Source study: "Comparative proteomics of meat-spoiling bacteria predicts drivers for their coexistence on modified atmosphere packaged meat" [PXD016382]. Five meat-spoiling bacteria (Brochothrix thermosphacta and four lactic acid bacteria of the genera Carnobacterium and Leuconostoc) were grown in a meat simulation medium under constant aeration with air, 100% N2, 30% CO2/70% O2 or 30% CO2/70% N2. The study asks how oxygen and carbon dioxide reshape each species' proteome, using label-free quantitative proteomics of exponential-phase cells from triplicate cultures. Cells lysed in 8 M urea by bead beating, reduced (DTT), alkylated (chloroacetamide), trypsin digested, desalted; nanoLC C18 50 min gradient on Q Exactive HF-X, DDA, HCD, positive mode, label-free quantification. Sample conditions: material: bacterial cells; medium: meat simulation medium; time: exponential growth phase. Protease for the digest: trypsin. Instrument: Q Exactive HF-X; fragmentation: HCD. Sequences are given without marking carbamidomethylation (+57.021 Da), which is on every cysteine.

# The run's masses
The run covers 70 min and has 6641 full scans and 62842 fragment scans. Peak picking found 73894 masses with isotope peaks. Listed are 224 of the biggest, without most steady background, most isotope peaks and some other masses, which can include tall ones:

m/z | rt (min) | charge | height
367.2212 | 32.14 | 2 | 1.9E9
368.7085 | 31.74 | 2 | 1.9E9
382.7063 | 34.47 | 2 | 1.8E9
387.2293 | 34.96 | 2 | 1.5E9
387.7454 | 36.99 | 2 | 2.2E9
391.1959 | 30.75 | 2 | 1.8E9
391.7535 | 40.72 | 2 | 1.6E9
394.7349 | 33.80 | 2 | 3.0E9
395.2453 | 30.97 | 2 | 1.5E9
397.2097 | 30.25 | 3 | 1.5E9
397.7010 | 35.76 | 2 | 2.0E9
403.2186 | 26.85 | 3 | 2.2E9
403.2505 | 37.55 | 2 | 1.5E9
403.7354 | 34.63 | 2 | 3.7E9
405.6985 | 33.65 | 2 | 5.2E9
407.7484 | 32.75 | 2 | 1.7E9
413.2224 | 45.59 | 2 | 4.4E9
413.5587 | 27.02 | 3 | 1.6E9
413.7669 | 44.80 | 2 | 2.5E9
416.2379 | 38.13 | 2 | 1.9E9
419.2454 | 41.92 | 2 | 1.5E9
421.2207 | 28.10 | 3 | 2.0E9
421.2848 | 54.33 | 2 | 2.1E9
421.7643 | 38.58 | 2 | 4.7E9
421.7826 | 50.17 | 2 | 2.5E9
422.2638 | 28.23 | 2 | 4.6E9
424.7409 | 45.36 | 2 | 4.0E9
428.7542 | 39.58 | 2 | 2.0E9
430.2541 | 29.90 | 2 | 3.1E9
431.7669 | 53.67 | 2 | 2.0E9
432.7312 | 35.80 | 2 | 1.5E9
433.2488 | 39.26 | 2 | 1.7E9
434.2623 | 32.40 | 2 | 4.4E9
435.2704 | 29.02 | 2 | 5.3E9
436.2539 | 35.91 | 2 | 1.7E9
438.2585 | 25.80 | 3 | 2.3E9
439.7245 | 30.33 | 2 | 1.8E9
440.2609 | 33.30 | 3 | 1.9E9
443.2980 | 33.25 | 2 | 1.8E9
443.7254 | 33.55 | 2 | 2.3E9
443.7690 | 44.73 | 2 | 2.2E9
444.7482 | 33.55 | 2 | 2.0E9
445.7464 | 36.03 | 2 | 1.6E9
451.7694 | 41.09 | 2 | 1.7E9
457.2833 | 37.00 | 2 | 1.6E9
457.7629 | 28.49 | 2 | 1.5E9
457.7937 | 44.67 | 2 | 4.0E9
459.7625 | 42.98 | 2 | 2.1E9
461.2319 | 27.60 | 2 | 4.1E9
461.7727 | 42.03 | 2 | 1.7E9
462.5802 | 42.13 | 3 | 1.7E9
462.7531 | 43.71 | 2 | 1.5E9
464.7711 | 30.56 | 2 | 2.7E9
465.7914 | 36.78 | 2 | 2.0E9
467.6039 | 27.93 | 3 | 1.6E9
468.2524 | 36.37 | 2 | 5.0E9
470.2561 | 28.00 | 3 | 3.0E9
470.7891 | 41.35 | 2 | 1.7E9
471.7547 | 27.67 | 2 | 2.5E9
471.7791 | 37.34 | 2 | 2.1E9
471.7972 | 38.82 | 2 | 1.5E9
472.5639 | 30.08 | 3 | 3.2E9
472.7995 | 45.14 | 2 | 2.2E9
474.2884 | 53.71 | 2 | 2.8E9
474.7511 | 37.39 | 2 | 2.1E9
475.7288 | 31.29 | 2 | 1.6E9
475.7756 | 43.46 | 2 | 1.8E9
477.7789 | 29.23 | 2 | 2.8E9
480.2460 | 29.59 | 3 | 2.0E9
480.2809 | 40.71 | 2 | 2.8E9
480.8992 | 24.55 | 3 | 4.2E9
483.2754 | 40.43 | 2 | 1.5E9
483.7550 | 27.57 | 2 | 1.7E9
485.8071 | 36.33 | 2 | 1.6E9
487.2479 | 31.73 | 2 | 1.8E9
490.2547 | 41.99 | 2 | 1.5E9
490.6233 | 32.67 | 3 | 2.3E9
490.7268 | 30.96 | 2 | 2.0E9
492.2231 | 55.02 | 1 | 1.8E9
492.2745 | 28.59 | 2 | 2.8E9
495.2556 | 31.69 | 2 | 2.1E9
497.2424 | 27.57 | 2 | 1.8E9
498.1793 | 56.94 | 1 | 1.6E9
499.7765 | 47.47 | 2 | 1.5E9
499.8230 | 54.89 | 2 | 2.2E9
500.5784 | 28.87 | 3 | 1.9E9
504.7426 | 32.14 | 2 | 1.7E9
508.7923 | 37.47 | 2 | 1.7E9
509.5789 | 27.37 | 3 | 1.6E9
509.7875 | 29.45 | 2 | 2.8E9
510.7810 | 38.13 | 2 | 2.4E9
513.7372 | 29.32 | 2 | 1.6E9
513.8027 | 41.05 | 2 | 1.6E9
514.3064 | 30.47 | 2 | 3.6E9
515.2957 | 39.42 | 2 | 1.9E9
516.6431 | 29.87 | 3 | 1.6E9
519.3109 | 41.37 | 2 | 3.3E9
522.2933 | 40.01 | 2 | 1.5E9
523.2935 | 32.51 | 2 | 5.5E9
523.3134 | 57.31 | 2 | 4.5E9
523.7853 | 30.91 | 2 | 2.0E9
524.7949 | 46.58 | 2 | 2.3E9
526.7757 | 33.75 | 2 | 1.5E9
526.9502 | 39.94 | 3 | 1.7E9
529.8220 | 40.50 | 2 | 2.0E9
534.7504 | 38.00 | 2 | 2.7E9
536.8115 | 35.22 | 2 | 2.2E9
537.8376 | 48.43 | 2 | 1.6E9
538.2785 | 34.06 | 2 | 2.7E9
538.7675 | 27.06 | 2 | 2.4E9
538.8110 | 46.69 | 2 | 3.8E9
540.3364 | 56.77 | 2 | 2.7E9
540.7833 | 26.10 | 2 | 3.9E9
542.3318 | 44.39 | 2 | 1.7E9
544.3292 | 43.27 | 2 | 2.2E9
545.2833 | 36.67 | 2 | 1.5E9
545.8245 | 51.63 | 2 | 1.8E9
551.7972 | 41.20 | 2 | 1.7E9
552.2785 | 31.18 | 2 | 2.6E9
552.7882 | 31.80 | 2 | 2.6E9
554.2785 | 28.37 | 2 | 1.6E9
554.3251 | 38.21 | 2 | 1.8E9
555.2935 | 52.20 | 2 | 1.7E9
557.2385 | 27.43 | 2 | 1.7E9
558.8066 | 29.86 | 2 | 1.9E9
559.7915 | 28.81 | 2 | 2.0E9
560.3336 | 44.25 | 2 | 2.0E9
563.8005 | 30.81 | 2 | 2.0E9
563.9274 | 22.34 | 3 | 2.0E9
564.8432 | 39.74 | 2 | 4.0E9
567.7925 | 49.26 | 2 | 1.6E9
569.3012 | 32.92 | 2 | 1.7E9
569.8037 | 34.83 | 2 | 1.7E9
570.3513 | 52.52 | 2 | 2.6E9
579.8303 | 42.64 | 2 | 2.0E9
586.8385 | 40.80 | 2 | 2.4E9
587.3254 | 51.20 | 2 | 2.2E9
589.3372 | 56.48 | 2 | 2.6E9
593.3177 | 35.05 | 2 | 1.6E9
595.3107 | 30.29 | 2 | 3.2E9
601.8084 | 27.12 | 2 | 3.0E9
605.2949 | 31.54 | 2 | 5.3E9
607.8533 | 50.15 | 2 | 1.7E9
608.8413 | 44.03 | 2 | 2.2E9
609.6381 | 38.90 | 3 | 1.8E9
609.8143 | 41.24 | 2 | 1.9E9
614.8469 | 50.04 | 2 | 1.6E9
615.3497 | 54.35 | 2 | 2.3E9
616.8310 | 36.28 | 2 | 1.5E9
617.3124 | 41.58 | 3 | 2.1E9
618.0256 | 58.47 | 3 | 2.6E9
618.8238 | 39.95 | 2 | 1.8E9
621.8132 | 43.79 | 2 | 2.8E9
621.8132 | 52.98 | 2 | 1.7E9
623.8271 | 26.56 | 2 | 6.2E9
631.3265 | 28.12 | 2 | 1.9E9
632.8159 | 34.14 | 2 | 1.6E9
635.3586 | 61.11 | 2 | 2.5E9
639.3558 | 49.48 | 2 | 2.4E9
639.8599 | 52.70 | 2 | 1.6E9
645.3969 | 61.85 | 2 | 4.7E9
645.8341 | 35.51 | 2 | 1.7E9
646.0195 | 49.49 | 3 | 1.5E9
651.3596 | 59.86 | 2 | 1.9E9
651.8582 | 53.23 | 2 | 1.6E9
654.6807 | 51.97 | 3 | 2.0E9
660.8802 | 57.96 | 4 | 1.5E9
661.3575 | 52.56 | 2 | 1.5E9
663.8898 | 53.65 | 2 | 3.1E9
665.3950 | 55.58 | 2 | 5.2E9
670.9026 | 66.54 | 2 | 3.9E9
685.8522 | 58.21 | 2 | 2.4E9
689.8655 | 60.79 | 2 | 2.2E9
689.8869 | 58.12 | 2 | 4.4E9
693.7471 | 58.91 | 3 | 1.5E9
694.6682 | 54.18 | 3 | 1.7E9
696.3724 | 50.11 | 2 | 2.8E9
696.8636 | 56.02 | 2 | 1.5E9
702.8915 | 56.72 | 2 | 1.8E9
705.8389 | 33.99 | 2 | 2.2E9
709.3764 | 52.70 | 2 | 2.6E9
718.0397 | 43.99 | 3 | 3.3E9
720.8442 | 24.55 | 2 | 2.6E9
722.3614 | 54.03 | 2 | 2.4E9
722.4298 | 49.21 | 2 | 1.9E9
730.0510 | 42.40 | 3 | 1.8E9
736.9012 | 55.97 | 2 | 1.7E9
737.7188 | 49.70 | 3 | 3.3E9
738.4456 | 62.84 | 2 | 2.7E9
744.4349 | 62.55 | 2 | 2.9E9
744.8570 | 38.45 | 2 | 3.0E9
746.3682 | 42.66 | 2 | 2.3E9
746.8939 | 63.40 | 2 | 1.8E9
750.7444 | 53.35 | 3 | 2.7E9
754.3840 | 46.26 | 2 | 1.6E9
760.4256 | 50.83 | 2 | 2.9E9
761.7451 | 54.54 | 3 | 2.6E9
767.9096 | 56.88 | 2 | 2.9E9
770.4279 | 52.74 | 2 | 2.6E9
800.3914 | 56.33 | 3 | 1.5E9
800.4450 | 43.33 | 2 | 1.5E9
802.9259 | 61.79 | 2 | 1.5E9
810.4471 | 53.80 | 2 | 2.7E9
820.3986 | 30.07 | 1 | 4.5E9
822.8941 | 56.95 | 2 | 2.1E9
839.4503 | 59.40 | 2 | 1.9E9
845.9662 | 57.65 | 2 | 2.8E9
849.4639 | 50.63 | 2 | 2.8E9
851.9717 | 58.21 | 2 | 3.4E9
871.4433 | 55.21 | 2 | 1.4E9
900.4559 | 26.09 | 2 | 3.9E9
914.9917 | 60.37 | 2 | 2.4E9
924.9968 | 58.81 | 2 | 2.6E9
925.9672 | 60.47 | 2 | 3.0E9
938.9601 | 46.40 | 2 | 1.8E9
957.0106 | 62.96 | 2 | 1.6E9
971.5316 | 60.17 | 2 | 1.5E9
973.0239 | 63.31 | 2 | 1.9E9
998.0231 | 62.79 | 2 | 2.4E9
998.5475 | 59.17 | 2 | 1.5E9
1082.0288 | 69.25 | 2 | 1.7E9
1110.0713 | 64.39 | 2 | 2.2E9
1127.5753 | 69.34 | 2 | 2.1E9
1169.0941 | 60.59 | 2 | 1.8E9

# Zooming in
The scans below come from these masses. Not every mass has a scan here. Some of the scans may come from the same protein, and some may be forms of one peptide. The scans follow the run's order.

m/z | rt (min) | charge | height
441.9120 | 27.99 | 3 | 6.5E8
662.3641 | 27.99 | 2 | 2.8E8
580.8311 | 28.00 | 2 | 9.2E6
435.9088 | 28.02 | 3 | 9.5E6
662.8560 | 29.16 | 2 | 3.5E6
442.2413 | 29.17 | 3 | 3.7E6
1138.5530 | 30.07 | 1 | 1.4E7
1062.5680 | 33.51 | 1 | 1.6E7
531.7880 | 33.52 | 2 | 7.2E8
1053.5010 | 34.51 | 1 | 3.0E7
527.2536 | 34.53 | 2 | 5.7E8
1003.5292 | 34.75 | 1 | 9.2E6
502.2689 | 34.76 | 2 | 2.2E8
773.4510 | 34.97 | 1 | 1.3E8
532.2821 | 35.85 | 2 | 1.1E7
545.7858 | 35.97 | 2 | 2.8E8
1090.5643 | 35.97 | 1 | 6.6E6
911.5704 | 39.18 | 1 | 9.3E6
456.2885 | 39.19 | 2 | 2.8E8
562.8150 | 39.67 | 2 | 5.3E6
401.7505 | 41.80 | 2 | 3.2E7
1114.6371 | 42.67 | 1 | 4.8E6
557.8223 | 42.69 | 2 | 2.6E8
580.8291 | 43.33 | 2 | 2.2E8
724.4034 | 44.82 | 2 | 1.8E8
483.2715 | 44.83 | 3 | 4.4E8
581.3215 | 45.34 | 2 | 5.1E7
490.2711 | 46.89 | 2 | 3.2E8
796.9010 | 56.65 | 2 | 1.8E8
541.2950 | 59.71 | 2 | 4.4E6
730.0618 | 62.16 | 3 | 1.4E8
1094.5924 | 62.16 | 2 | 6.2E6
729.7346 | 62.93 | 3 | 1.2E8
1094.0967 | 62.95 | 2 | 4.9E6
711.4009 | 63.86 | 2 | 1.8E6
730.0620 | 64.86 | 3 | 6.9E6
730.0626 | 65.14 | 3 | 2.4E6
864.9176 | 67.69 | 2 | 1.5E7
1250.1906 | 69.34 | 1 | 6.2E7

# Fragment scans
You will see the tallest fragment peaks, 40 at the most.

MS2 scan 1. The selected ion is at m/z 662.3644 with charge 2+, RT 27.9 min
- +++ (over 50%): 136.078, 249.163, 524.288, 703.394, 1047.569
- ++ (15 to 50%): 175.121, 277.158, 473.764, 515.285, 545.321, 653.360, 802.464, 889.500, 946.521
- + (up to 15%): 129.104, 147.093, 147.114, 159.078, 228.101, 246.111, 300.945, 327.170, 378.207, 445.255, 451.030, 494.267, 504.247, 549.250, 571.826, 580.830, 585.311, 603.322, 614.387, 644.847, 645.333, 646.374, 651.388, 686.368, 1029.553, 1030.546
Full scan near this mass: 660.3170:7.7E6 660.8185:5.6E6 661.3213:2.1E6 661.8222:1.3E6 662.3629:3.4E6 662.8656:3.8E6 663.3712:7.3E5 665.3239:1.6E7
Fragment matches:
- Imm-Y, 136.078
- int. TG, 159.078
- y1, 175.121
- int. TGS-18, 228.101
- int. TGS, 246.111
- a2, 249.163
- b2, 277.158
- b3, 378.207
- y9^2+, 445.255
- y10^2+, 473.764
- b5-18, 504.247
- y11-18^2+, 515.285
- y11^2+, 524.288
- y5, 545.321
- y12-18^2+, 571.826
- y12^2+, 580.830
- b6-18, 603.322
- y6, 646.374
- precursor-18^2+, 653.360
- y7-17, 686.368
- y7, 703.394
- y8, 802.464
- y9, 889.500
- y10, 946.521
- y11-18, 1029.553
- y11-17, 1030.546
- y11, 1047.569
Potential peptides:
1. YLTGSVGTGANKR - 99%
Protein: Peptidoglycan binding domain protein (BN424_mp0035, A0A1Z5AWZ2)

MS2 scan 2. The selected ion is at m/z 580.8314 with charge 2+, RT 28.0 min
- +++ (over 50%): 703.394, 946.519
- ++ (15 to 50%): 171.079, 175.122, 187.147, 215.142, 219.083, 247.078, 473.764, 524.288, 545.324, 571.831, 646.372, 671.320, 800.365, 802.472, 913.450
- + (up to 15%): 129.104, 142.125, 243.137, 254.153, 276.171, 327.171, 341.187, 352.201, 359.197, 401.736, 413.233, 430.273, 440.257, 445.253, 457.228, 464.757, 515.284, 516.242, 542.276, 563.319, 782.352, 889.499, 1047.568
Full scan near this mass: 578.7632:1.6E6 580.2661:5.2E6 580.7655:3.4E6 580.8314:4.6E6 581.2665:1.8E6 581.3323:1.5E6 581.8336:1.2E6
Compared with scan 1, the neutral mass is about 163.07 Da lighter. The two peak together, so the shorter may have broken off the longer in the ion source. The peaks in common include that scan's y6, y7, y9, y9^2+, y10, y10^2+, y11 and y11^2+. Shifted by that mass: that scan's b3 to 215.142 (b2 here).
Fragment matches:
- y1, 175.122
- a2, 187.147
- b2, 215.142
- b3-18, 254.153
- b4-18, 341.187
- y7^2+, 352.201
- b4, 359.197
- y8^2+, 401.736
- b5-18, 440.257
- y9^2+, 445.253
- y10-18^2+, 464.757
- y10^2+, 473.764
- y11^2+, 524.288
- y5, 545.324
- precursor-18^2+, 571.831
- y6, 646.372
- y7, 703.394
- y9, 889.499
- y10, 946.519
- y11, 1047.568
Potential peptides:
1. LTGSVGTGANKR - 99%
Protein: Peptidoglycan binding domain protein (BN424_mp0035, A0A1Z5AWZ2)

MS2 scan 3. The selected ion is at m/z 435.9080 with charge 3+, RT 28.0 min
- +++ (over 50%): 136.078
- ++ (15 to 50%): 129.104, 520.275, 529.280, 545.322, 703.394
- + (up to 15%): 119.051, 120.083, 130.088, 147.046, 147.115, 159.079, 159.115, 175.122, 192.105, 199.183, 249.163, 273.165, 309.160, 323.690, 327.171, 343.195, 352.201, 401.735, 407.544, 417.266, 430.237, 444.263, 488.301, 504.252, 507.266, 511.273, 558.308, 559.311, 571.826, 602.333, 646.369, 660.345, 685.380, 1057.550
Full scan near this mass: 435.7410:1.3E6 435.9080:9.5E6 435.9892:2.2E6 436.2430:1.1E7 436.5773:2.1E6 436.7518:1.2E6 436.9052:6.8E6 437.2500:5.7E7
Against scan 1, the neutral mass is about 18.01 Da lighter. Recurring here: that scan's y1, y5, y6 and y7. Shifted by that mass, divided by the ion's charge: scan 1's y12^2+ to 571.826.
Fragment matches:
- Imm-Y, 136.078
- int. GT, 159.079
- y1, 175.122
- a2, 249.163
- y5^2+, 273.165
- y6^2+, 323.690
- int. T(-18.01)GSV, 327.171
- y7-18^2+, 343.195
- y7^2+, 352.201
- y8^2+, 401.735
- y3, 417.266
- y4, 488.301
- b5, 504.252
- y5, 545.322
- y12^2+, 571.826
- y6, 646.369
- b7, 660.345
- y7-18, 685.380
- y7, 703.394
Potential peptides:
1. YLT(-18.01)GSVGTGANKR - 55%
2. YLTGS(-18.01)VGTGANKR - 30%
3. other - 15%
The site of the modification is ambiguous.
Protein: Peptidoglycan binding domain protein (BN424_mp0035, A0A1Z5AWZ2)

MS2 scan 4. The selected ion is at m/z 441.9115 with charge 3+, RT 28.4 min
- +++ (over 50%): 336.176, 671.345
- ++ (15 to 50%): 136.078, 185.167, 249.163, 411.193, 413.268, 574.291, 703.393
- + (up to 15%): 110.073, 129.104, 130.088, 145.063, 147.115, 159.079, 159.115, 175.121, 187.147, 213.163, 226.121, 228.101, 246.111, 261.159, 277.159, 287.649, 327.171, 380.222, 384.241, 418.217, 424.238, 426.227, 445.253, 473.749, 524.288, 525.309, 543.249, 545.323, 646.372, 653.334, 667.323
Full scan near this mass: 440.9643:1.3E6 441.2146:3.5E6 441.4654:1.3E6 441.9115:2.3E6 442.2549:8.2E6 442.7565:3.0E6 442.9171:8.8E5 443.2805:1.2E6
Same neutral mass as scan 1, at another charge and at about the same time. Recurring here: scan 1's b2, y1, y5, y6, y7, y9^2+ and y11^2+.
Fragment matches:
- Imm-Y, 136.078
- y1, 175.121
- int. TGS-18, 228.101
- int. TGS, 246.111
- a2, 249.163
- b2, 277.159
- y9^2+, 445.253
- y11^2+, 524.288
- y5, 545.323
- y6, 646.372
- y7, 703.393
Potential peptides:
1. YLTGSVGTGANKR - 99%
Protein: Peptidoglycan binding domain protein (BN424_mp0035, A0A1Z5AWZ2)

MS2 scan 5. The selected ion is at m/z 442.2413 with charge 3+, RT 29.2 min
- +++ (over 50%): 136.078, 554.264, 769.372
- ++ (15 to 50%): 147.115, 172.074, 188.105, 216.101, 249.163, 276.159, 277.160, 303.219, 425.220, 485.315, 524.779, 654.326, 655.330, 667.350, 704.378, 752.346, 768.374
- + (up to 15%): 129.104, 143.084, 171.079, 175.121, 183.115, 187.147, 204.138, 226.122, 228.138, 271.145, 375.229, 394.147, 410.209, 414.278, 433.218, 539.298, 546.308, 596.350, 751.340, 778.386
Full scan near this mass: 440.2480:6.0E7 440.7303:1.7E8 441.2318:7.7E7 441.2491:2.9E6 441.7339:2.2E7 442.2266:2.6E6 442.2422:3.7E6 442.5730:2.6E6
Against scan 1, this peptide measures about 0.99 Da heavier. Shared peaks include scan 1's b2 and y1. Moved by the same mass, divided by the ion's charge: scan 1's y5 to 546.308, y7 to 704.378, y11^2+ to 524.779.
Fragment matches:
- Imm-Y, 136.078
- y1, 175.121
- int. GTG, 216.101
- a2, 249.163
- b2, 277.160
- y2, 303.219
- y11^2+, 524.779
- y5, 546.308
- y7, 704.378
Potential peptides:
1. YLTGSVGTGAN(+0.98)KR - 65%
2. other - 35%
Protein: Peptidoglycan binding domain protein (BN424_mp0035, A0A1Z5AWZ2), if the peptide is right

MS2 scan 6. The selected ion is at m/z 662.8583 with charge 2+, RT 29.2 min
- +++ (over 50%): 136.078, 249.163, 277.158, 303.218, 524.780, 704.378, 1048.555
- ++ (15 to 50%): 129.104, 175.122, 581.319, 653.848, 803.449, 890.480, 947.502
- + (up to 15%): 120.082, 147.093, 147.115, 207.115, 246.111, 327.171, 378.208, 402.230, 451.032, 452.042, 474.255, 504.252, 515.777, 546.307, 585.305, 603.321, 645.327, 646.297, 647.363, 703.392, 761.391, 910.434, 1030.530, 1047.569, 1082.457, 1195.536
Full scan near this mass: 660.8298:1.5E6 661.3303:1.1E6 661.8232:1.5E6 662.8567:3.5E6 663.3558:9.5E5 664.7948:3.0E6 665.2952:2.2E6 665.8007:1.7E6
Relative to scan 1, the neutral mass is about 0.99 Da heavier. The peaks in common include scan 1's b2, b3 and y1. Shifted by that mass: scan 1's y5 to 546.307, y7 to 704.378, y8 to 803.449, y9 to 890.480, y10 to 947.502.
Fragment matches:
- Imm-Y, 136.078
- y1, 175.122
- int. TGS, 246.111
- a2, 249.163
- b2, 277.158
- y2, 303.218
- b3, 378.208
- y8^2+, 402.230
- y10^2+, 474.255
- b5-18, 504.252
- y11-18^2+, 515.777
- y11^2+, 524.780
- y5, 546.307
- y12^2+, 581.319
- b6-18, 603.321
- precursor-18^2+, 653.848
- y7, 704.378
- b8-18, 761.391
- y8, 803.449
- y9, 890.480
- y10, 947.502
- y11, 1048.555
Potential peptides:
1. YLTGSVGTGAN(+0.98)KR - 99%
Protein: Peptidoglycan binding domain protein (BN424_mp0035, A0A1Z5AWZ2)

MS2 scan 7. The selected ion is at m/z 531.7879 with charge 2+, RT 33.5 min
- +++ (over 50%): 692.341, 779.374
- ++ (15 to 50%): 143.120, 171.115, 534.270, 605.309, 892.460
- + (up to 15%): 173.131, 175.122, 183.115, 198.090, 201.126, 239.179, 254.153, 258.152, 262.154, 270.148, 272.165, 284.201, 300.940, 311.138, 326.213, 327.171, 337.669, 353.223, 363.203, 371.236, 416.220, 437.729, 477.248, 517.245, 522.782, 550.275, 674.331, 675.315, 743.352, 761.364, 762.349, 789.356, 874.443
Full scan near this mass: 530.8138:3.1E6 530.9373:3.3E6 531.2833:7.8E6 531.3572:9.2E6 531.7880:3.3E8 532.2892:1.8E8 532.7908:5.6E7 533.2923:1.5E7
Fragment matches:
- a2, 143.120
- b2, 171.115
- int. LS-28, 173.131
- y1, 175.122
- int. LS-18, 183.115
- int. LS, 201.126
- y2, 262.154
- b3, 284.201
- y7-18^2+, 337.669
- b4-18, 353.223
- y3, 363.203
- b4, 371.236
- y9-18^2+, 437.729
- y4, 477.248
- y5-17, 517.245
- precursor-18^2+, 522.782
- y5, 534.270
- y6, 605.309
- y7-18, 674.331
- y7-17, 675.315
- y7, 692.341
- y8-18, 761.364
- y8-17, 762.349
- y8, 779.374
- y9-18, 874.443
- y9, 892.460
Potential peptides:
1. GLLSSAGNTSR - 99%
Protein: Peptidoglycan binding domain protein (BN424_mp0035, A0A1Z5AWZ2)

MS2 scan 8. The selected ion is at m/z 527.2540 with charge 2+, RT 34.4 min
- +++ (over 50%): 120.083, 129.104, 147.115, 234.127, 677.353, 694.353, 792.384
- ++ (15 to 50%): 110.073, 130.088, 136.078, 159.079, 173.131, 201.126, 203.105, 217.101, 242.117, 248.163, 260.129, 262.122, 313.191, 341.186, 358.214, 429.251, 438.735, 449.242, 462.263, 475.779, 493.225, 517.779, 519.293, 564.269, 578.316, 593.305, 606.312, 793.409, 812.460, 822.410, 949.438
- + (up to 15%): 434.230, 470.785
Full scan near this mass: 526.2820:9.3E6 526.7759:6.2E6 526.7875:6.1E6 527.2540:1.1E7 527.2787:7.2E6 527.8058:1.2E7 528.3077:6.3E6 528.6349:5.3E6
Fragment matches:
- Imm-F, 120.083
- y1-18, 129.104
- y1-17, 130.088
- y1, 147.115
- a2, 234.127
- b2, 262.122
- y4, 449.242
- y5, 564.269
- y6, 677.353
- y7, 792.384
Potential peptides:
1. NFDIDSSQK - 99%
Protein: Peptidoglycan binding domain protein (BN424_mp0035, A0A1Z5AWZ2)
Further peaks fit a co-eluting peptide: TGTVTMDVTK [z=2] - b2 159.079, y2 248.163, b3 260.129, y4 462.263, y5 593.305, y6 694.353

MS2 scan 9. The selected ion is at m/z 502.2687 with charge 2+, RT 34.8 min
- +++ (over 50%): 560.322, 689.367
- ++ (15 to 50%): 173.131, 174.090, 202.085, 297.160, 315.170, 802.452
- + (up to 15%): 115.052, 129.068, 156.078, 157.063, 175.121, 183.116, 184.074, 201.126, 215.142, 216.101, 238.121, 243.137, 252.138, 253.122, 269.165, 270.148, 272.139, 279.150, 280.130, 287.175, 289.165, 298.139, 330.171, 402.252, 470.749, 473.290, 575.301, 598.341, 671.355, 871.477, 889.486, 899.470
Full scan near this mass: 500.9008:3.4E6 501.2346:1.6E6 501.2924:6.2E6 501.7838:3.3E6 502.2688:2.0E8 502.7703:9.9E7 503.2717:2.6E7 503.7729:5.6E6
Fragment matches:
- int. SI-28, 173.131
- a2, 174.090
- y1, 175.121
- int. SI-18, 183.116
- b2-18, 184.074
- int. SI, 201.126
- b2, 202.085
- int. IE-28, 215.142
- int. IE, 243.137
- y2-17, 272.139
- a3, 287.175
- y2, 289.165
- b3-18, 297.160
- b3, 315.170
- int. SIE, 330.171
- y3, 402.252
- y4, 473.290
- y5, 560.322
- y6-18, 671.355
- y6, 689.367
- y7, 802.452
- y8-18, 871.477
- y8, 889.486
Potential peptides:
1. NSIESAINR - 99%
Protein: Peptidoglycan binding domain protein (BN424_mp0035, A0A1Z5AWZ2)

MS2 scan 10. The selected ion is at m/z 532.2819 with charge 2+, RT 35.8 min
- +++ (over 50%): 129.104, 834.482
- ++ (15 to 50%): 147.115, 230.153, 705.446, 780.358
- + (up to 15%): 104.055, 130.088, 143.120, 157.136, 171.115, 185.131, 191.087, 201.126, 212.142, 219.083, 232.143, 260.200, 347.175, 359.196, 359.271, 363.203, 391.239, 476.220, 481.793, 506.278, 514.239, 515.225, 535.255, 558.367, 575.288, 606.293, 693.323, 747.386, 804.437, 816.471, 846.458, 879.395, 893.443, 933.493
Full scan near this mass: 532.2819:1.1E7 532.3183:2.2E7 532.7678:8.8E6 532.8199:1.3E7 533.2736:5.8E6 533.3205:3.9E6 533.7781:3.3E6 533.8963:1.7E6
Relative to scan 7, this peptide measures about 0.99 Da heavier. The peaks in common include scan 7's b2 and y3. Shifted by that mass: scan 7's y5 to 535.255, y6 to 606.293, y7 to 693.323, y8 to 780.358, y9 to 893.443.
Fragment matches:
- a2, 143.120
- b2, 171.115
- int. LSSA, 359.196
- y3, 363.203
- y5, 535.255
- y6, 606.293
- y7, 693.323
- y8, 780.358
- y9, 893.443
Potential peptides:
1. GLLSSAGN(+0.98)TSR - 98%
Protein: Peptidoglycan binding domain protein (BN424_mp0035, A0A1Z5AWZ2)

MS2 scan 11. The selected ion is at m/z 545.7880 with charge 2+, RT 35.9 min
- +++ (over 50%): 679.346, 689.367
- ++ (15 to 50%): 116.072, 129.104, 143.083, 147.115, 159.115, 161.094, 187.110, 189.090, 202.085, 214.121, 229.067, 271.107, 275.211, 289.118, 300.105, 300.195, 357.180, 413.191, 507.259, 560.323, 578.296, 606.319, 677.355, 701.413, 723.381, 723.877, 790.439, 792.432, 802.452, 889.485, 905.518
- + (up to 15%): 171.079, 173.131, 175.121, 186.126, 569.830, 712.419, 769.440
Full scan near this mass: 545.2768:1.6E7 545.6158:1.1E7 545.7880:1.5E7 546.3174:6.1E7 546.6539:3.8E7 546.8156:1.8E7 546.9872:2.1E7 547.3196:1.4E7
Relative to scan 9, this peptide measures about 87.04 Da heavier. The peaks in common include scan 9's y1, y5, y6, y7 and y8. Shifted by that mass: that scan's b2 to 289.118 (b3 here).
Fragment matches:
- y1, 175.121
- b2, 202.085
- b3-18, 271.107
- b3, 289.118
- y5, 560.323
- y6, 689.367
- y7, 802.452
- y8, 889.485
Potential peptides:
1. SNSIESAINR - 99%
Protein: Peptidoglycan binding domain protein (BN424_mp0035, A0A1Z5AWZ2)

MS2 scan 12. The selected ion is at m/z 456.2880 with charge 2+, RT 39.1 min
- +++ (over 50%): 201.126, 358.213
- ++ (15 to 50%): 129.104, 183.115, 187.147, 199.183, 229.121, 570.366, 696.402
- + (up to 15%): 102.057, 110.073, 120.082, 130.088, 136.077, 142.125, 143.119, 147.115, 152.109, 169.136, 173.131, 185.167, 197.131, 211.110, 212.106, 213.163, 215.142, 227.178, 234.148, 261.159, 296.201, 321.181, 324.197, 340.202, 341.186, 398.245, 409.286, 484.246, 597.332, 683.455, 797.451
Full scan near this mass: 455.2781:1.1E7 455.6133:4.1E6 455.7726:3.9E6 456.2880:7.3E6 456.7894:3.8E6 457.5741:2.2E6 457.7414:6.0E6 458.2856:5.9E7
Fragment matches:
- a1, 102.057
- y1-18, 129.104
- y1-17, 130.088
- y1, 147.115
- int. VP-28, 169.136
- int. VI-28, 185.167
- int. VP, 197.131
- int. II-28, 199.183
- a2, 201.126
- b2-18, 211.110
- int. PN, 212.106
- int. VI, 213.163
- int. II, 227.178
- b2, 229.121
- y2, 261.159
- b3-18, 324.197
- y3-18, 340.202
- y3-17, 341.186
- y3, 358.213
- y5, 570.366
- y6, 683.455
Potential peptides:
1. EVIIVPNK - 90%
Protein: Peptidoglycan binding domain protein (BN424_mp0035, A0A1Z5AWZ2)

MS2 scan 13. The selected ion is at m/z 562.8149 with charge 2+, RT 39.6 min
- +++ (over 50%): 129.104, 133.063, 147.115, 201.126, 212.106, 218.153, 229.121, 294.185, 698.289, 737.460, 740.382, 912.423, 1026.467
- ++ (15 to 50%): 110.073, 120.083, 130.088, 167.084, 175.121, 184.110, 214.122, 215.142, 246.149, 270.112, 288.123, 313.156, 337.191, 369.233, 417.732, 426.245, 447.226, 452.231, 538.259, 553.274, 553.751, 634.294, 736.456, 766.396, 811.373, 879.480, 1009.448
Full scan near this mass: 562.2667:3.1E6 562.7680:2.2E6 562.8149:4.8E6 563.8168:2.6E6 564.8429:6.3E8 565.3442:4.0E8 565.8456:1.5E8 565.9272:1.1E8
Fragment matches:
- Imm-H, 110.073
- y1, 133.063
- b2, 214.122
- y2-17, 229.121
- y2, 246.149
- b7, 766.396
- b8, 879.480
Potential peptides:
1. VNTISHNILN - 75%
2. other - 25%
Protein: Peptidoglycan binding domain protein (BN424_mp0035, A0A1Z5AWZ2), if the peptide is right

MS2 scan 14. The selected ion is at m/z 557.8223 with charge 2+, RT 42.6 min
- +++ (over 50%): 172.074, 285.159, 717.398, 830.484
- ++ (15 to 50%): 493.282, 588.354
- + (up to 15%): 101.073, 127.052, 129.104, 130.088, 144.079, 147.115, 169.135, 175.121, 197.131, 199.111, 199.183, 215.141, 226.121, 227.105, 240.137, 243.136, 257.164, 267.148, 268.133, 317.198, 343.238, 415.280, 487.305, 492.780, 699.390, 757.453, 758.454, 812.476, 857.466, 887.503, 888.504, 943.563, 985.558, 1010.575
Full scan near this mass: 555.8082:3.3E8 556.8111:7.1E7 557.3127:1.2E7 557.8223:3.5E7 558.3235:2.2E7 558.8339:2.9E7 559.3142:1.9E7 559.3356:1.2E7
Fragment matches:
- a2, 144.079
- b2, 172.074
- y1, 175.121
- int. IE-28, 215.141
- int. IE, 243.136
- a3, 257.164
- b3-18, 267.148
- b3-17, 268.133
- b3, 285.159
- y3, 317.198
- y5, 487.305
- y6, 588.354
- y7-18, 699.390
- y7, 717.398
- y8-18, 812.476
- y8, 830.484
- y9, 943.563
Potential peptides:
1. NGIIETGLAAR - 99%
Protein: Peptidoglycan binding domain protein (BN424_mp0035, A0A1Z5AWZ2)

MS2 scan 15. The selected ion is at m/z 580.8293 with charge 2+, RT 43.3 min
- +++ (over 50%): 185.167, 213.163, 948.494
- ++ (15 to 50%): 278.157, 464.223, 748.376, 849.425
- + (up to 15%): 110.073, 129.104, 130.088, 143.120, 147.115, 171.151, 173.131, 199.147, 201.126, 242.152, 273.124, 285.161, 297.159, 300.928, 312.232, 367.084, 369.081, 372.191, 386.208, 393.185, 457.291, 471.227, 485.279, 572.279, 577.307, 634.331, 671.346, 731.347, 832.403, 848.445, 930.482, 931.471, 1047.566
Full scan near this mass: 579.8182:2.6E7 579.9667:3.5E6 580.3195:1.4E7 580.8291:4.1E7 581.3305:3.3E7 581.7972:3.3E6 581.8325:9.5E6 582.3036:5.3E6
Fragment matches:
- y1-18, 129.104
- y1-17, 130.088
- y1, 147.115
- int. VV-28, 171.151
- int. VT-28, 173.131
- a2, 185.167
- int. VV, 199.147
- int. VT, 201.126
- b2, 213.163
- int. GIA, 242.152
- int. TNG, 273.124
- y2, 278.157
- int. NGI, 285.161
- b3, 312.232
- int. VTNG, 372.191
- int. TNGI, 386.208
- y3, 393.185
- y4, 464.223
- y5, 577.307
- y6, 634.331
- y7-17, 731.347
- y7, 748.376
- y8-17, 832.403
- y8, 849.425
- y9-18, 930.482
- y9-17, 931.471
- y9, 948.494
- y10, 1047.566
Potential peptides:
1. IVVTNGIADMK - 99%
Protein: Peptidoglycan binding domain protein (BN424_mp0035, A0A1Z5AWZ2)

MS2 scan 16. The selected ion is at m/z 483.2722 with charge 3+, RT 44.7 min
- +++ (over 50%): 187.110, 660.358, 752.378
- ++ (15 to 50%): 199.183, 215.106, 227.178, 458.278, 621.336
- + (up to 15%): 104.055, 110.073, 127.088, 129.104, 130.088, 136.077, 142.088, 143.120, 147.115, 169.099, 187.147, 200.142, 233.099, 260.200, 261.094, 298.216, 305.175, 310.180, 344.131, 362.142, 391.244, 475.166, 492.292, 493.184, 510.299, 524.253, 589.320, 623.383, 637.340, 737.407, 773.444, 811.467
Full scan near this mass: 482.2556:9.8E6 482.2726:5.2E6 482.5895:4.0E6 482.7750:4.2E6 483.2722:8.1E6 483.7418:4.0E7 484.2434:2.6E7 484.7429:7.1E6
Fragment matches:
- Imm-H, 110.073
- y1-18, 129.104
- y1-17, 130.088
- Imm-Y, 136.077
- a2, 143.120
- y1, 147.115
- y2, 310.180
- y4-18, 492.292
- y4, 510.299
- b5, 524.253
- y5, 623.383
- b6, 637.340
- y7, 811.467
Potential peptides:
1. AVHDTLSTISLYK - 90%
Protein: Peptidoglycan binding domain protein (BN424_mp0035, A0A1Z5AWZ2)

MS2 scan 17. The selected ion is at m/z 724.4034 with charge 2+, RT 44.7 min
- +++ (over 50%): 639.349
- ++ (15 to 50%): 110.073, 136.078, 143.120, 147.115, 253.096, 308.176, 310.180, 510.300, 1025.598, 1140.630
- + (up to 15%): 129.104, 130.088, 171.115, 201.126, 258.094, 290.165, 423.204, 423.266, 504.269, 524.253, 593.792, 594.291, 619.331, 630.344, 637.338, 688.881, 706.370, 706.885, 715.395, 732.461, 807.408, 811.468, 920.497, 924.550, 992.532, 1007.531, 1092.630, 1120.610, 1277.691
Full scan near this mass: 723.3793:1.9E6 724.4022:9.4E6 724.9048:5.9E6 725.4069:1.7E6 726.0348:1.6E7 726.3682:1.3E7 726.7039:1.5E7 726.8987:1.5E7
Same neutral mass as scan 16, at another charge and at about the same time. Shared peaks include scan 16's b5, b6, y1, y2, y4 and y7.
Fragment matches:
- Imm-H, 110.073
- y1-18, 129.104
- y1-17, 130.088
- Imm-Y, 136.078
- a2, 143.120
- y1, 147.115
- b2, 171.115
- int. LS, 201.126
- int. HD, 253.096
- b3-18, 290.165
- b3, 308.176
- y2, 310.180
- b4, 423.204
- y3, 423.266
- b10-18^2+, 504.269
- y4, 510.300
- b5, 524.253
- b6-18, 619.331
- y11-18^2+, 630.344
- b6, 637.338
- y11^2+, 639.349
- y12^2+, 688.881
- precursor-18^2+, 715.395
- b8-18, 807.408
- y7, 811.468
- b9-18, 920.497
- y8, 924.550
- b10-18, 1007.531
- y9, 1025.598
- b11-18, 1120.610
- y10, 1140.630
- y11, 1277.691
Potential peptides:
1. AVHDTLSTISLYK - 99%
Protein: Peptidoglycan binding domain protein (BN424_mp0035, A0A1Z5AWZ2)

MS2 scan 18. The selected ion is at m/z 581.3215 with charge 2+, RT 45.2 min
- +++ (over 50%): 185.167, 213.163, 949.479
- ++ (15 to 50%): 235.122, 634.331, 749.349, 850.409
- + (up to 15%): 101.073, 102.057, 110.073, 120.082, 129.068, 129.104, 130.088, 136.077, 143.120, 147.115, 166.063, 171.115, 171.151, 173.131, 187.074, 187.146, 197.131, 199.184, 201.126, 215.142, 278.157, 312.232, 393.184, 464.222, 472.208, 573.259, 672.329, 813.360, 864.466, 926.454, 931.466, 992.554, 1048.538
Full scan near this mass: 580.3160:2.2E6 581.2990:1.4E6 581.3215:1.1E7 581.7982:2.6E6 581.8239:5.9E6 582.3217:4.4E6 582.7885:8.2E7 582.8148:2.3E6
Relative to scan 15, the neutral mass is about 0.98 Da heavier. Shared peaks include scan 15's b2, b3, y1, y2, y3, y4 and y6. Moved by the same mass: scan 15's y8 to 850.409, y9 to 949.479.
Fragment matches:
- y1-18, 129.104
- y1-17, 130.088
- int. GI-28, 143.120
- y1, 147.115
- int. GI, 171.115
- int. VT-28, 173.131
- a2, 185.167
- int. AD, 187.074
- int. VT, 201.126
- b2, 213.163
- y2, 278.157
- b3, 312.232
- y3, 393.184
- y4, 464.222
- y6, 634.331
- y8, 850.409
- y9-18, 931.466
- y9, 949.479
Potential peptides:
1. IVVTN(+0.98)GIADMK - 99%
Protein: Peptidoglycan binding domain protein (BN424_mp0035, A0A1Z5AWZ2)

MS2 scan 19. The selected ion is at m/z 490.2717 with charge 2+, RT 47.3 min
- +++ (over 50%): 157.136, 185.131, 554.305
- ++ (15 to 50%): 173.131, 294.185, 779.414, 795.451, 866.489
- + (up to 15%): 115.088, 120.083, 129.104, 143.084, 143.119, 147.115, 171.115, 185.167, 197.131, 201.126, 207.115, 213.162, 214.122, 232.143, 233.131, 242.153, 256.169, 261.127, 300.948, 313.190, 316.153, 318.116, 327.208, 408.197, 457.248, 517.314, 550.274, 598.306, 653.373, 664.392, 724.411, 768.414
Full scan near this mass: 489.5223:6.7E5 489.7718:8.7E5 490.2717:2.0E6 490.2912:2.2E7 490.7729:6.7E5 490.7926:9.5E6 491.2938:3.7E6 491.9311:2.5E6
Fragment matches:
- Imm-F, 120.083
- a2, 173.131
- b2, 201.126
- y2, 232.143
- b3, 316.153
- y5, 517.314
- y7, 779.414
Potential peptides:
1. SIDFSVVGR - 90%
Protein: Peptidoglycan binding domain protein (BN424_mp0035, A0A1Z5AWZ2)
Further peaks fit a co-eluting peptide: LAAAVPYFK [z=2] - y1 147.115, b2 185.131, b3 256.169, y2 294.185, b4 327.208, y3 457.248, y4 554.305, y5 653.373, y6 724.411, y7 795.451, y8 866.489

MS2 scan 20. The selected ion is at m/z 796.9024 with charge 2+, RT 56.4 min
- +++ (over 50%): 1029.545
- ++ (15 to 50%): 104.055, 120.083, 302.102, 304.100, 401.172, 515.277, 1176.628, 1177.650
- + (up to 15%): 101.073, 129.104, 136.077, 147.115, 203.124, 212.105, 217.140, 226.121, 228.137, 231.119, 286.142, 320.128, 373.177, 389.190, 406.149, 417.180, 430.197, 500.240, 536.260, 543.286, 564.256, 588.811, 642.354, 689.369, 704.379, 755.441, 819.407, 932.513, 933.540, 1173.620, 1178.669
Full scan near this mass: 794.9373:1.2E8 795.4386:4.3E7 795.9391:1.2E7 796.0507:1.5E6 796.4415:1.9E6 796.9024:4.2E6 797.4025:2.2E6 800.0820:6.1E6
Fragment matches:
- Imm-Q, 101.073
- Imm-M, 104.055
- Imm-F, 120.083
- int. QV, 228.137
- b3, 304.100
- y10^2+, 515.277
- a5, 536.260
- b5, 564.256
- y11^2+, 588.811
- y7, 704.379
- y8, 819.407
- y10, 1029.545
Potential peptides:
1. GDMLFPIDQVASSGR - 90%
Protein: Peptidoglycan binding domain protein (BN424_mp0035, A0A1Z5AWZ2)

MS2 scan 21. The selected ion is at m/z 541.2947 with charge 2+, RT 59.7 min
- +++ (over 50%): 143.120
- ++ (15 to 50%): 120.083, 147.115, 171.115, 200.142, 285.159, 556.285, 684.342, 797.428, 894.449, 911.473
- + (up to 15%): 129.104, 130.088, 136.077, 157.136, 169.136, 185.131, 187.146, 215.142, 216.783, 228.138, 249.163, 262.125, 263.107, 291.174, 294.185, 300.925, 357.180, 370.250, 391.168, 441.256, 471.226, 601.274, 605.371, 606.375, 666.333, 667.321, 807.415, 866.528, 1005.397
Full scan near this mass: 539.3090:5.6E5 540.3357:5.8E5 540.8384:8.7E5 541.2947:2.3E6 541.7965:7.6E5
Fragment matches:
- Imm-F, 120.083
- y1-18, 129.104
- y1-17, 130.088
- a2, 143.120
- y1, 147.115
- b2, 171.115
- int. LN-28, 200.142
- int. LN, 228.138
- int. DF, 263.107
- b3, 285.159
- y2, 294.185
- int. LQD, 357.180
- int. QDF, 391.168
- y3, 441.256
- int. NLQD, 471.226
- y4, 556.285
- y5-18, 666.333
- y5-17, 667.321
- y5, 684.342
- y6, 797.428
- y7-17, 894.449
- y7, 911.473
Potential peptides:
1. GLNLQDFFK - 99%
Protein: Peptidoglycan binding domain protein (BN424_mp0035, A0A1Z5AWZ2)

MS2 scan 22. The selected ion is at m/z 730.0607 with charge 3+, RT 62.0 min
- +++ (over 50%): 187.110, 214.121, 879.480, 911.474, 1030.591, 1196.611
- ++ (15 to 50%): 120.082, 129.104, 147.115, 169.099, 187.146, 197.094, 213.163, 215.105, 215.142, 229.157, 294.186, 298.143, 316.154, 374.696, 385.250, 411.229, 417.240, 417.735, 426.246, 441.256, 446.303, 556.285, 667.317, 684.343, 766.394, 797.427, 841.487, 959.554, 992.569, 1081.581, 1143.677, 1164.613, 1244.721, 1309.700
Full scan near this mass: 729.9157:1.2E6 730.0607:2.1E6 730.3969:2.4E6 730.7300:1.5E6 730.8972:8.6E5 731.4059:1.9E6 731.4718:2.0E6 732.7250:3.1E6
Compared with scan 21, the neutral mass is about 1106.59 Da heavier. Shared peaks include scan 21's y1, y2, y3, y4, y5, y6 and y7.
Fragment matches:
- Imm-F, 120.082
- y1-18, 129.104
- y1, 147.115
- int. TI-28, 187.146
- b2-17, 197.094
- b2, 214.121
- int. TI, 215.142
- y2, 294.186
- b3-17, 298.143
- b7-18^2+, 374.696
- b4-17, 411.229
- y3, 441.256
- y4, 556.285
- y5-17, 667.317
- y5, 684.343
- b7, 766.394
- y6, 797.427
- b8, 879.480
- y7, 911.474
- b9, 992.569
- y9, 1081.581
- b11, 1164.613
- y10, 1196.611
- y11, 1309.700
Potential peptides:
1. VNTISHNILN(+0.98)GLNLQDFFK - 99%
Protein: Peptidoglycan binding domain protein (BN424_mp0035, A0A1Z5AWZ2)

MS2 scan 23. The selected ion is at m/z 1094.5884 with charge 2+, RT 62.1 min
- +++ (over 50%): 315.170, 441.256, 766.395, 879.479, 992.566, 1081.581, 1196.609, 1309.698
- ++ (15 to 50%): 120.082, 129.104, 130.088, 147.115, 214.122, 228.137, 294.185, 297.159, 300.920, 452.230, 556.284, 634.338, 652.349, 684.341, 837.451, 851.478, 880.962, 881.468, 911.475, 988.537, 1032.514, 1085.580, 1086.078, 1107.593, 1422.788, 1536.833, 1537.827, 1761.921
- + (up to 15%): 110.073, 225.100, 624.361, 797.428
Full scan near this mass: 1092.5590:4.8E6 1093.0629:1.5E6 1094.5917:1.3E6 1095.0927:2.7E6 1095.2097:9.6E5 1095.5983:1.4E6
The same neutral mass as scan 22, in a different charge state and at about the same time. Recurring here: scan 22's y3, y4, y5, y6, y7, y9, y10 and y11.
Fragment matches:
- Imm-H, 110.073
- Imm-F, 120.082
- y1-18, 129.104
- y1-17, 130.088
- y1, 147.115
- b2, 214.122
- int. SH, 225.100
- int. NI, 228.137
- y2, 294.185
- b3-18, 297.159
- b3, 315.170
- y3, 441.256
- int. ISHN, 452.230
- y4, 556.284
- b6-18, 634.338
- b6, 652.349
- y5, 684.341
- b7, 766.395
- y6, 797.428
- y14^2+, 837.451
- b8, 879.479
- y15^2+, 880.962
- y15^2+ M+1, 881.468
- y7, 911.475
- b9, 992.566
- y9, 1081.581
- precursor-18^2+, 1085.580
- precursor-17^2+, 1086.078
- b10, 1107.593
- y10, 1196.609
- y11, 1309.698
- y12, 1422.788
- y13, 1536.833
- y13 M+1, 1537.827
Potential peptides:
1. VNTISHNILN(+0.98)GLNLQDFFK - 99%
Protein: Peptidoglycan binding domain protein (BN424_mp0035, A0A1Z5AWZ2)

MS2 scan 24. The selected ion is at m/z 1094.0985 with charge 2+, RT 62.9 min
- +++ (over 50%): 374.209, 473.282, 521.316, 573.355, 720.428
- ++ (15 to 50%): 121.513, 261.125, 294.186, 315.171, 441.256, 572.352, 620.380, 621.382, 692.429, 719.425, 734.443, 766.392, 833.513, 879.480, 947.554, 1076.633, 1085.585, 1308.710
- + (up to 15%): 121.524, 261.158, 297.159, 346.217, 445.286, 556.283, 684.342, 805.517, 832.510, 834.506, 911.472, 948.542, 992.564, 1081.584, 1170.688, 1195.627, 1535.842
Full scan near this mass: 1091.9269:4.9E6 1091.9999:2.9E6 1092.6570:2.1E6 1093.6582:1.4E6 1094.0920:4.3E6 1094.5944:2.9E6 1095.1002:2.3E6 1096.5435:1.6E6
Relative to scan 22, the neutral mass is about 0.98 Da lighter. Recurring here: scan 22's b8, b9, y2, y3, y4, y5, y7 and y9. Shifted by that mass: scan 22's y10 to 1195.627, y11 to 1308.710.
Fragment matches:
- y2, 294.186
- b3-18, 297.159
- b3, 315.171
- y3, 441.256
- y4, 556.283
- y5, 684.342
- b7, 766.392
- b8, 879.480
- y7, 911.472
- b9, 992.564
- y9, 1081.584
- precursor-17^2+, 1085.585
- y10, 1195.627
- y11, 1308.710
- y13, 1535.842
Potential peptides:
1. VNTISHNILNGLNLQDFFK - 99%
Protein: Peptidoglycan binding domain protein (BN424_mp0035, A0A1Z5AWZ2)

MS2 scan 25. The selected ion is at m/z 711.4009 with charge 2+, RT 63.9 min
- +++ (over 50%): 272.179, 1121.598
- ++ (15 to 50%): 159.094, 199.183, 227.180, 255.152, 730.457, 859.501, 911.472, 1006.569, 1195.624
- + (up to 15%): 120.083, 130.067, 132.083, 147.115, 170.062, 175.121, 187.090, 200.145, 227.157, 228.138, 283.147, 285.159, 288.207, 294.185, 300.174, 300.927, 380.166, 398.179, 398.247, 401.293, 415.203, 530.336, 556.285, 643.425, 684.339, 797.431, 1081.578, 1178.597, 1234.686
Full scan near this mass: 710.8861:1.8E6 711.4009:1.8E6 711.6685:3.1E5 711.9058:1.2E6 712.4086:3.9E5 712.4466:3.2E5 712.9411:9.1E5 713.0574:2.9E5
Compared with scan 21, the neutral mass is about 340.21 Da heavier. Recurring here: scan 21's y1, y2, y4, y5, y6 and y7.
Fragment matches:
- Imm-F, 120.083
- y1, 147.115
- a2, 199.183
- b2, 227.180
- int. LNG, 285.159
- y2, 294.185
- b4, 398.247
- y4, 556.285
- y5, 684.339
- y6, 797.431
- y7, 911.472
- y9, 1081.578
- y10-17, 1178.597
- y10, 1195.624
Potential peptides:
1. ILNGLNLQDFFK - 99%
Protein: Peptidoglycan binding domain protein (BN424_mp0035, A0A1Z5AWZ2)

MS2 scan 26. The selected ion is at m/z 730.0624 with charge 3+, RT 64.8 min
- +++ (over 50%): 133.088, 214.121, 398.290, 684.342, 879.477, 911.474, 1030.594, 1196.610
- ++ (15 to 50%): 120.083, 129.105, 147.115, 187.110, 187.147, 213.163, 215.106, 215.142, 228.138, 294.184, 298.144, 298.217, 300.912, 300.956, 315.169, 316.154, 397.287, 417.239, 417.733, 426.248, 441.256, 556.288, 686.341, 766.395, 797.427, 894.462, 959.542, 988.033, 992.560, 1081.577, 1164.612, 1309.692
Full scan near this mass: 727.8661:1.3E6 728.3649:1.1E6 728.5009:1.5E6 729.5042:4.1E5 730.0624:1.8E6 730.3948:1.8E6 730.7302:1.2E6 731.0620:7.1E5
The same neutral mass as scan 23, in a different charge state, but 3 min later. Recurring here: that scan's y3, y4, y5, y6, y7, y9, y10 and y11.
Fragment matches:
- Imm-F, 120.083
- y1-18, 129.105
- y1, 147.115
- int. TI-28, 187.147
- b2, 214.121
- int. TI, 215.142
- int. NI, 228.138
- y2, 294.184
- b3-17, 298.144
- b3, 315.169
- y3, 441.256
- y4, 556.288
- y5, 684.342
- b7, 766.395
- y6, 797.427
- b8, 879.477
- y7, 911.474
- y17^2+, 988.033
- b9, 992.560
- y9, 1081.577
- b11, 1164.612
- y10, 1196.610
- y11, 1309.692
Potential peptides:
1. VNTISHNILN(+0.98)GLNLQDFFK - 99%
Protein: Peptidoglycan binding domain protein (BN424_mp0035, A0A1Z5AWZ2)

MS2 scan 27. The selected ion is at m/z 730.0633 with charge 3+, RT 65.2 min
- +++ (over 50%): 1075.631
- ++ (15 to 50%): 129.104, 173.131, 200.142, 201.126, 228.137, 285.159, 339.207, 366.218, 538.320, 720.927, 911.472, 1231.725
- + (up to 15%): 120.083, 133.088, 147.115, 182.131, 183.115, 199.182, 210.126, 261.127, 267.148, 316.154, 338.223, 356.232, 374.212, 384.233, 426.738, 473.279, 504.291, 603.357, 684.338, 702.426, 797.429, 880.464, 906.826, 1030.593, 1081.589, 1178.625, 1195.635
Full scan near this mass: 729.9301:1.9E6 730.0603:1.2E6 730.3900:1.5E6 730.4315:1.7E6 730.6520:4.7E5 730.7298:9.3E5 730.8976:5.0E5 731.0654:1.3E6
Same precursor as scan 26 and at about the same time. A modification may sit on another residue here, which would move the fragments between the two sites. Shared peaks include scan 26's y1, y5, y6, y7 and y9.
Fragment matches:
- Imm-F, 120.083
- y1-18, 129.104
- y1, 147.115
- b3, 316.154
- y5, 684.338
- y6, 797.429
- b8, 880.464
- y7, 911.472
- y9, 1081.589
- y10, 1195.635
Potential peptides:
1. VN(+0.98)TISHNILNGLNLQDFFK - 85%
2. other - 15%
Protein: Peptidoglycan binding domain protein (BN424_mp0035, A0A1Z5AWZ2)

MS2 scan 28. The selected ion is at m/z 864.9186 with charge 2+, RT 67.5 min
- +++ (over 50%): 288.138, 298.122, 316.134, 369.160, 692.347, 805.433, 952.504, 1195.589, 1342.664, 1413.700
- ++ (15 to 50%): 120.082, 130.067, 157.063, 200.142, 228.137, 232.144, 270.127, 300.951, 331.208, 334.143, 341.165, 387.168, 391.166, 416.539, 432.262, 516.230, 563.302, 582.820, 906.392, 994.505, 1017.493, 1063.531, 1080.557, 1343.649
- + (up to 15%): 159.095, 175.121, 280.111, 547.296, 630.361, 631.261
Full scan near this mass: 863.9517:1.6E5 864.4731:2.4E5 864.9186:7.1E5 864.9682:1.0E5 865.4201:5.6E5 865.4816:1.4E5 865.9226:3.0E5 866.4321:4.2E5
Fragment matches:
- Imm-F, 120.082
- Imm-W, 159.095
- y1, 175.121
- y2, 232.144
- a2, 288.138
- b2-18, 298.122
- b2, 316.134
- y3, 331.208
- int. AFD, 334.143
- b3-18, 369.160
- b3, 387.168
- int. FDQ, 391.166
- y4, 432.262
- b4-18, 516.230
- y5, 563.302
- b5-18, 631.261
- y6, 692.347
- y7, 805.433
- b7-18, 906.392
- y8, 952.504
- y9-17, 1063.531
- y9, 1080.557
- y10, 1195.589
- y11, 1342.664
- y12, 1413.700
Potential peptides:
1. EWAFDQFIEMTVGR - 99%
Protein: Peptidoglycan binding domain protein (BN424_mp0035, A0A1Z5AWZ2)

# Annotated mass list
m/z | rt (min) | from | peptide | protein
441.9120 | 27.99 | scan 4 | YLTGSVGTGANKR | Peptidoglycan binding domain protein (A0A1Z5AWZ2)
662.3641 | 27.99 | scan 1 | YLTGSVGTGANKR | Peptidoglycan binding domain protein (A0A1Z5AWZ2)
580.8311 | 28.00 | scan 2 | LTGSVGTGANKR | Peptidoglycan binding domain protein (A0A1Z5AWZ2)
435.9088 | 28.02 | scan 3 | YLT(-18.01)GSVGTGANKR (site uncertain) | Peptidoglycan binding domain protein (A0A1Z5AWZ2)
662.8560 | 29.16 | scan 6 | YLTGSVGTGAN(+0.98)KR | Peptidoglycan binding domain protein (A0A1Z5AWZ2)
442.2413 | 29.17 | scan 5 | YLTGSVGTGAN(+0.98)KR (uncertain) | Peptidoglycan binding domain protein (A0A1Z5AWZ2), if the peptide is right
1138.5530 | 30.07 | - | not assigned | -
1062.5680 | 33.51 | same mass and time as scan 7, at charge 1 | GLLSSAGNTSR | Peptidoglycan binding domain protein (A0A1Z5AWZ2)
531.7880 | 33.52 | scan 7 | GLLSSAGNTSR | Peptidoglycan binding domain protein (A0A1Z5AWZ2)
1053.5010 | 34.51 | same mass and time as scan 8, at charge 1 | NFDIDSSQK | Peptidoglycan binding domain protein (A0A1Z5AWZ2)
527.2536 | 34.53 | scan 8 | NFDIDSSQK | Peptidoglycan binding domain protein (A0A1Z5AWZ2)
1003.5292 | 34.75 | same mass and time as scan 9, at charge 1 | NSIESAINR | Peptidoglycan binding domain protein (A0A1Z5AWZ2)
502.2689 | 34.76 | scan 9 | NSIESAINR | Peptidoglycan binding domain protein (A0A1Z5AWZ2)
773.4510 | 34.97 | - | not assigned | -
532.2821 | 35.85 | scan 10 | GLLSSAGN(+0.98)TSR | Peptidoglycan binding domain protein (A0A1Z5AWZ2)
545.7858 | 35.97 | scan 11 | SNSIESAINR | Peptidoglycan binding domain protein (A0A1Z5AWZ2)
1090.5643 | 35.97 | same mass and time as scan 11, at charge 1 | SNSIESAINR | Peptidoglycan binding domain protein (A0A1Z5AWZ2)
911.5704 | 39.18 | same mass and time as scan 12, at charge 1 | EVIIVPNK | Peptidoglycan binding domain protein (A0A1Z5AWZ2)
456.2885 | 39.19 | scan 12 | EVIIVPNK | Peptidoglycan binding domain protein (A0A1Z5AWZ2)
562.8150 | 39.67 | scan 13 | VNTISHNILN (uncertain) | Peptidoglycan binding domain protein (A0A1Z5AWZ2), if the peptide is right
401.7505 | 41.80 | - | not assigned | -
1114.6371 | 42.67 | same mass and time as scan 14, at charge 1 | NGIIETGLAAR | Peptidoglycan binding domain protein (A0A1Z5AWZ2)
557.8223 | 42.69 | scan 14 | NGIIETGLAAR | Peptidoglycan binding domain protein (A0A1Z5AWZ2)
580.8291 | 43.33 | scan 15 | IVVTNGIADMK | Peptidoglycan binding domain protein (A0A1Z5AWZ2)
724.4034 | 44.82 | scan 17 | AVHDTLSTISLYK | Peptidoglycan binding domain protein (A0A1Z5AWZ2)
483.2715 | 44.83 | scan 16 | AVHDTLSTISLYK | Peptidoglycan binding domain protein (A0A1Z5AWZ2)
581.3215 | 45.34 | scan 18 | IVVTN(+0.98)GIADMK | Peptidoglycan binding domain protein (A0A1Z5AWZ2)
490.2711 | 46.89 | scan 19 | SIDFSVVGR | Peptidoglycan binding domain protein (A0A1Z5AWZ2)
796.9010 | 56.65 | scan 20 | GDMLFPIDQVASSGR | Peptidoglycan binding domain protein (A0A1Z5AWZ2)
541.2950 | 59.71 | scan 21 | GLNLQDFFK | Peptidoglycan binding domain protein (A0A1Z5AWZ2)
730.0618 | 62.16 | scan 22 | VNTISHNILN(+0.98)GLNLQDFFK | Peptidoglycan binding domain protein (A0A1Z5AWZ2)
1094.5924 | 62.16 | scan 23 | VNTISHNILN(+0.98)GLNLQDFFK | Peptidoglycan binding domain protein (A0A1Z5AWZ2)
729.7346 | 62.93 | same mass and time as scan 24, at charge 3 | VNTISHNILNGLNLQDFFK | Peptidoglycan binding domain protein (A0A1Z5AWZ2)
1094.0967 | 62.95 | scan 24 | VNTISHNILNGLNLQDFFK | Peptidoglycan binding domain protein (A0A1Z5AWZ2)
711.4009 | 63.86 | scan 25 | ILNGLNLQDFFK | Peptidoglycan binding domain protein (A0A1Z5AWZ2)
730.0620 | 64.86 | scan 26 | VNTISHNILN(+0.98)GLNLQDFFK | Peptidoglycan binding domain protein (A0A1Z5AWZ2)
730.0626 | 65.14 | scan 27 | VN(+0.98)TISHNILNGLNLQDFFK | Peptidoglycan binding domain protein (A0A1Z5AWZ2)
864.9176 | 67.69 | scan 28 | EWAFDQFIEMTVGR | Peptidoglycan binding domain protein (A0A1Z5AWZ2)
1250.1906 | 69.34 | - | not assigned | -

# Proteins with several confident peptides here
- Scans 1, 2, 3, 4, 6, 7, 8, 9, 10, 11, 12, 14, 15, 16, 17, 18, 19, 20, 21, 22, 23, 24, 25, 26, 27 and 28: 16 peptides of Peptidoglycan binding domain protein (BN424_mp0035, A0A1Z5AWZ2). These scans cover residues 17-27, 48-69, 152-164, 206-234, 240-275, 305-315, 337-346 and 353-363 of its 471 residues. Scans 5 and 13 may belong here too.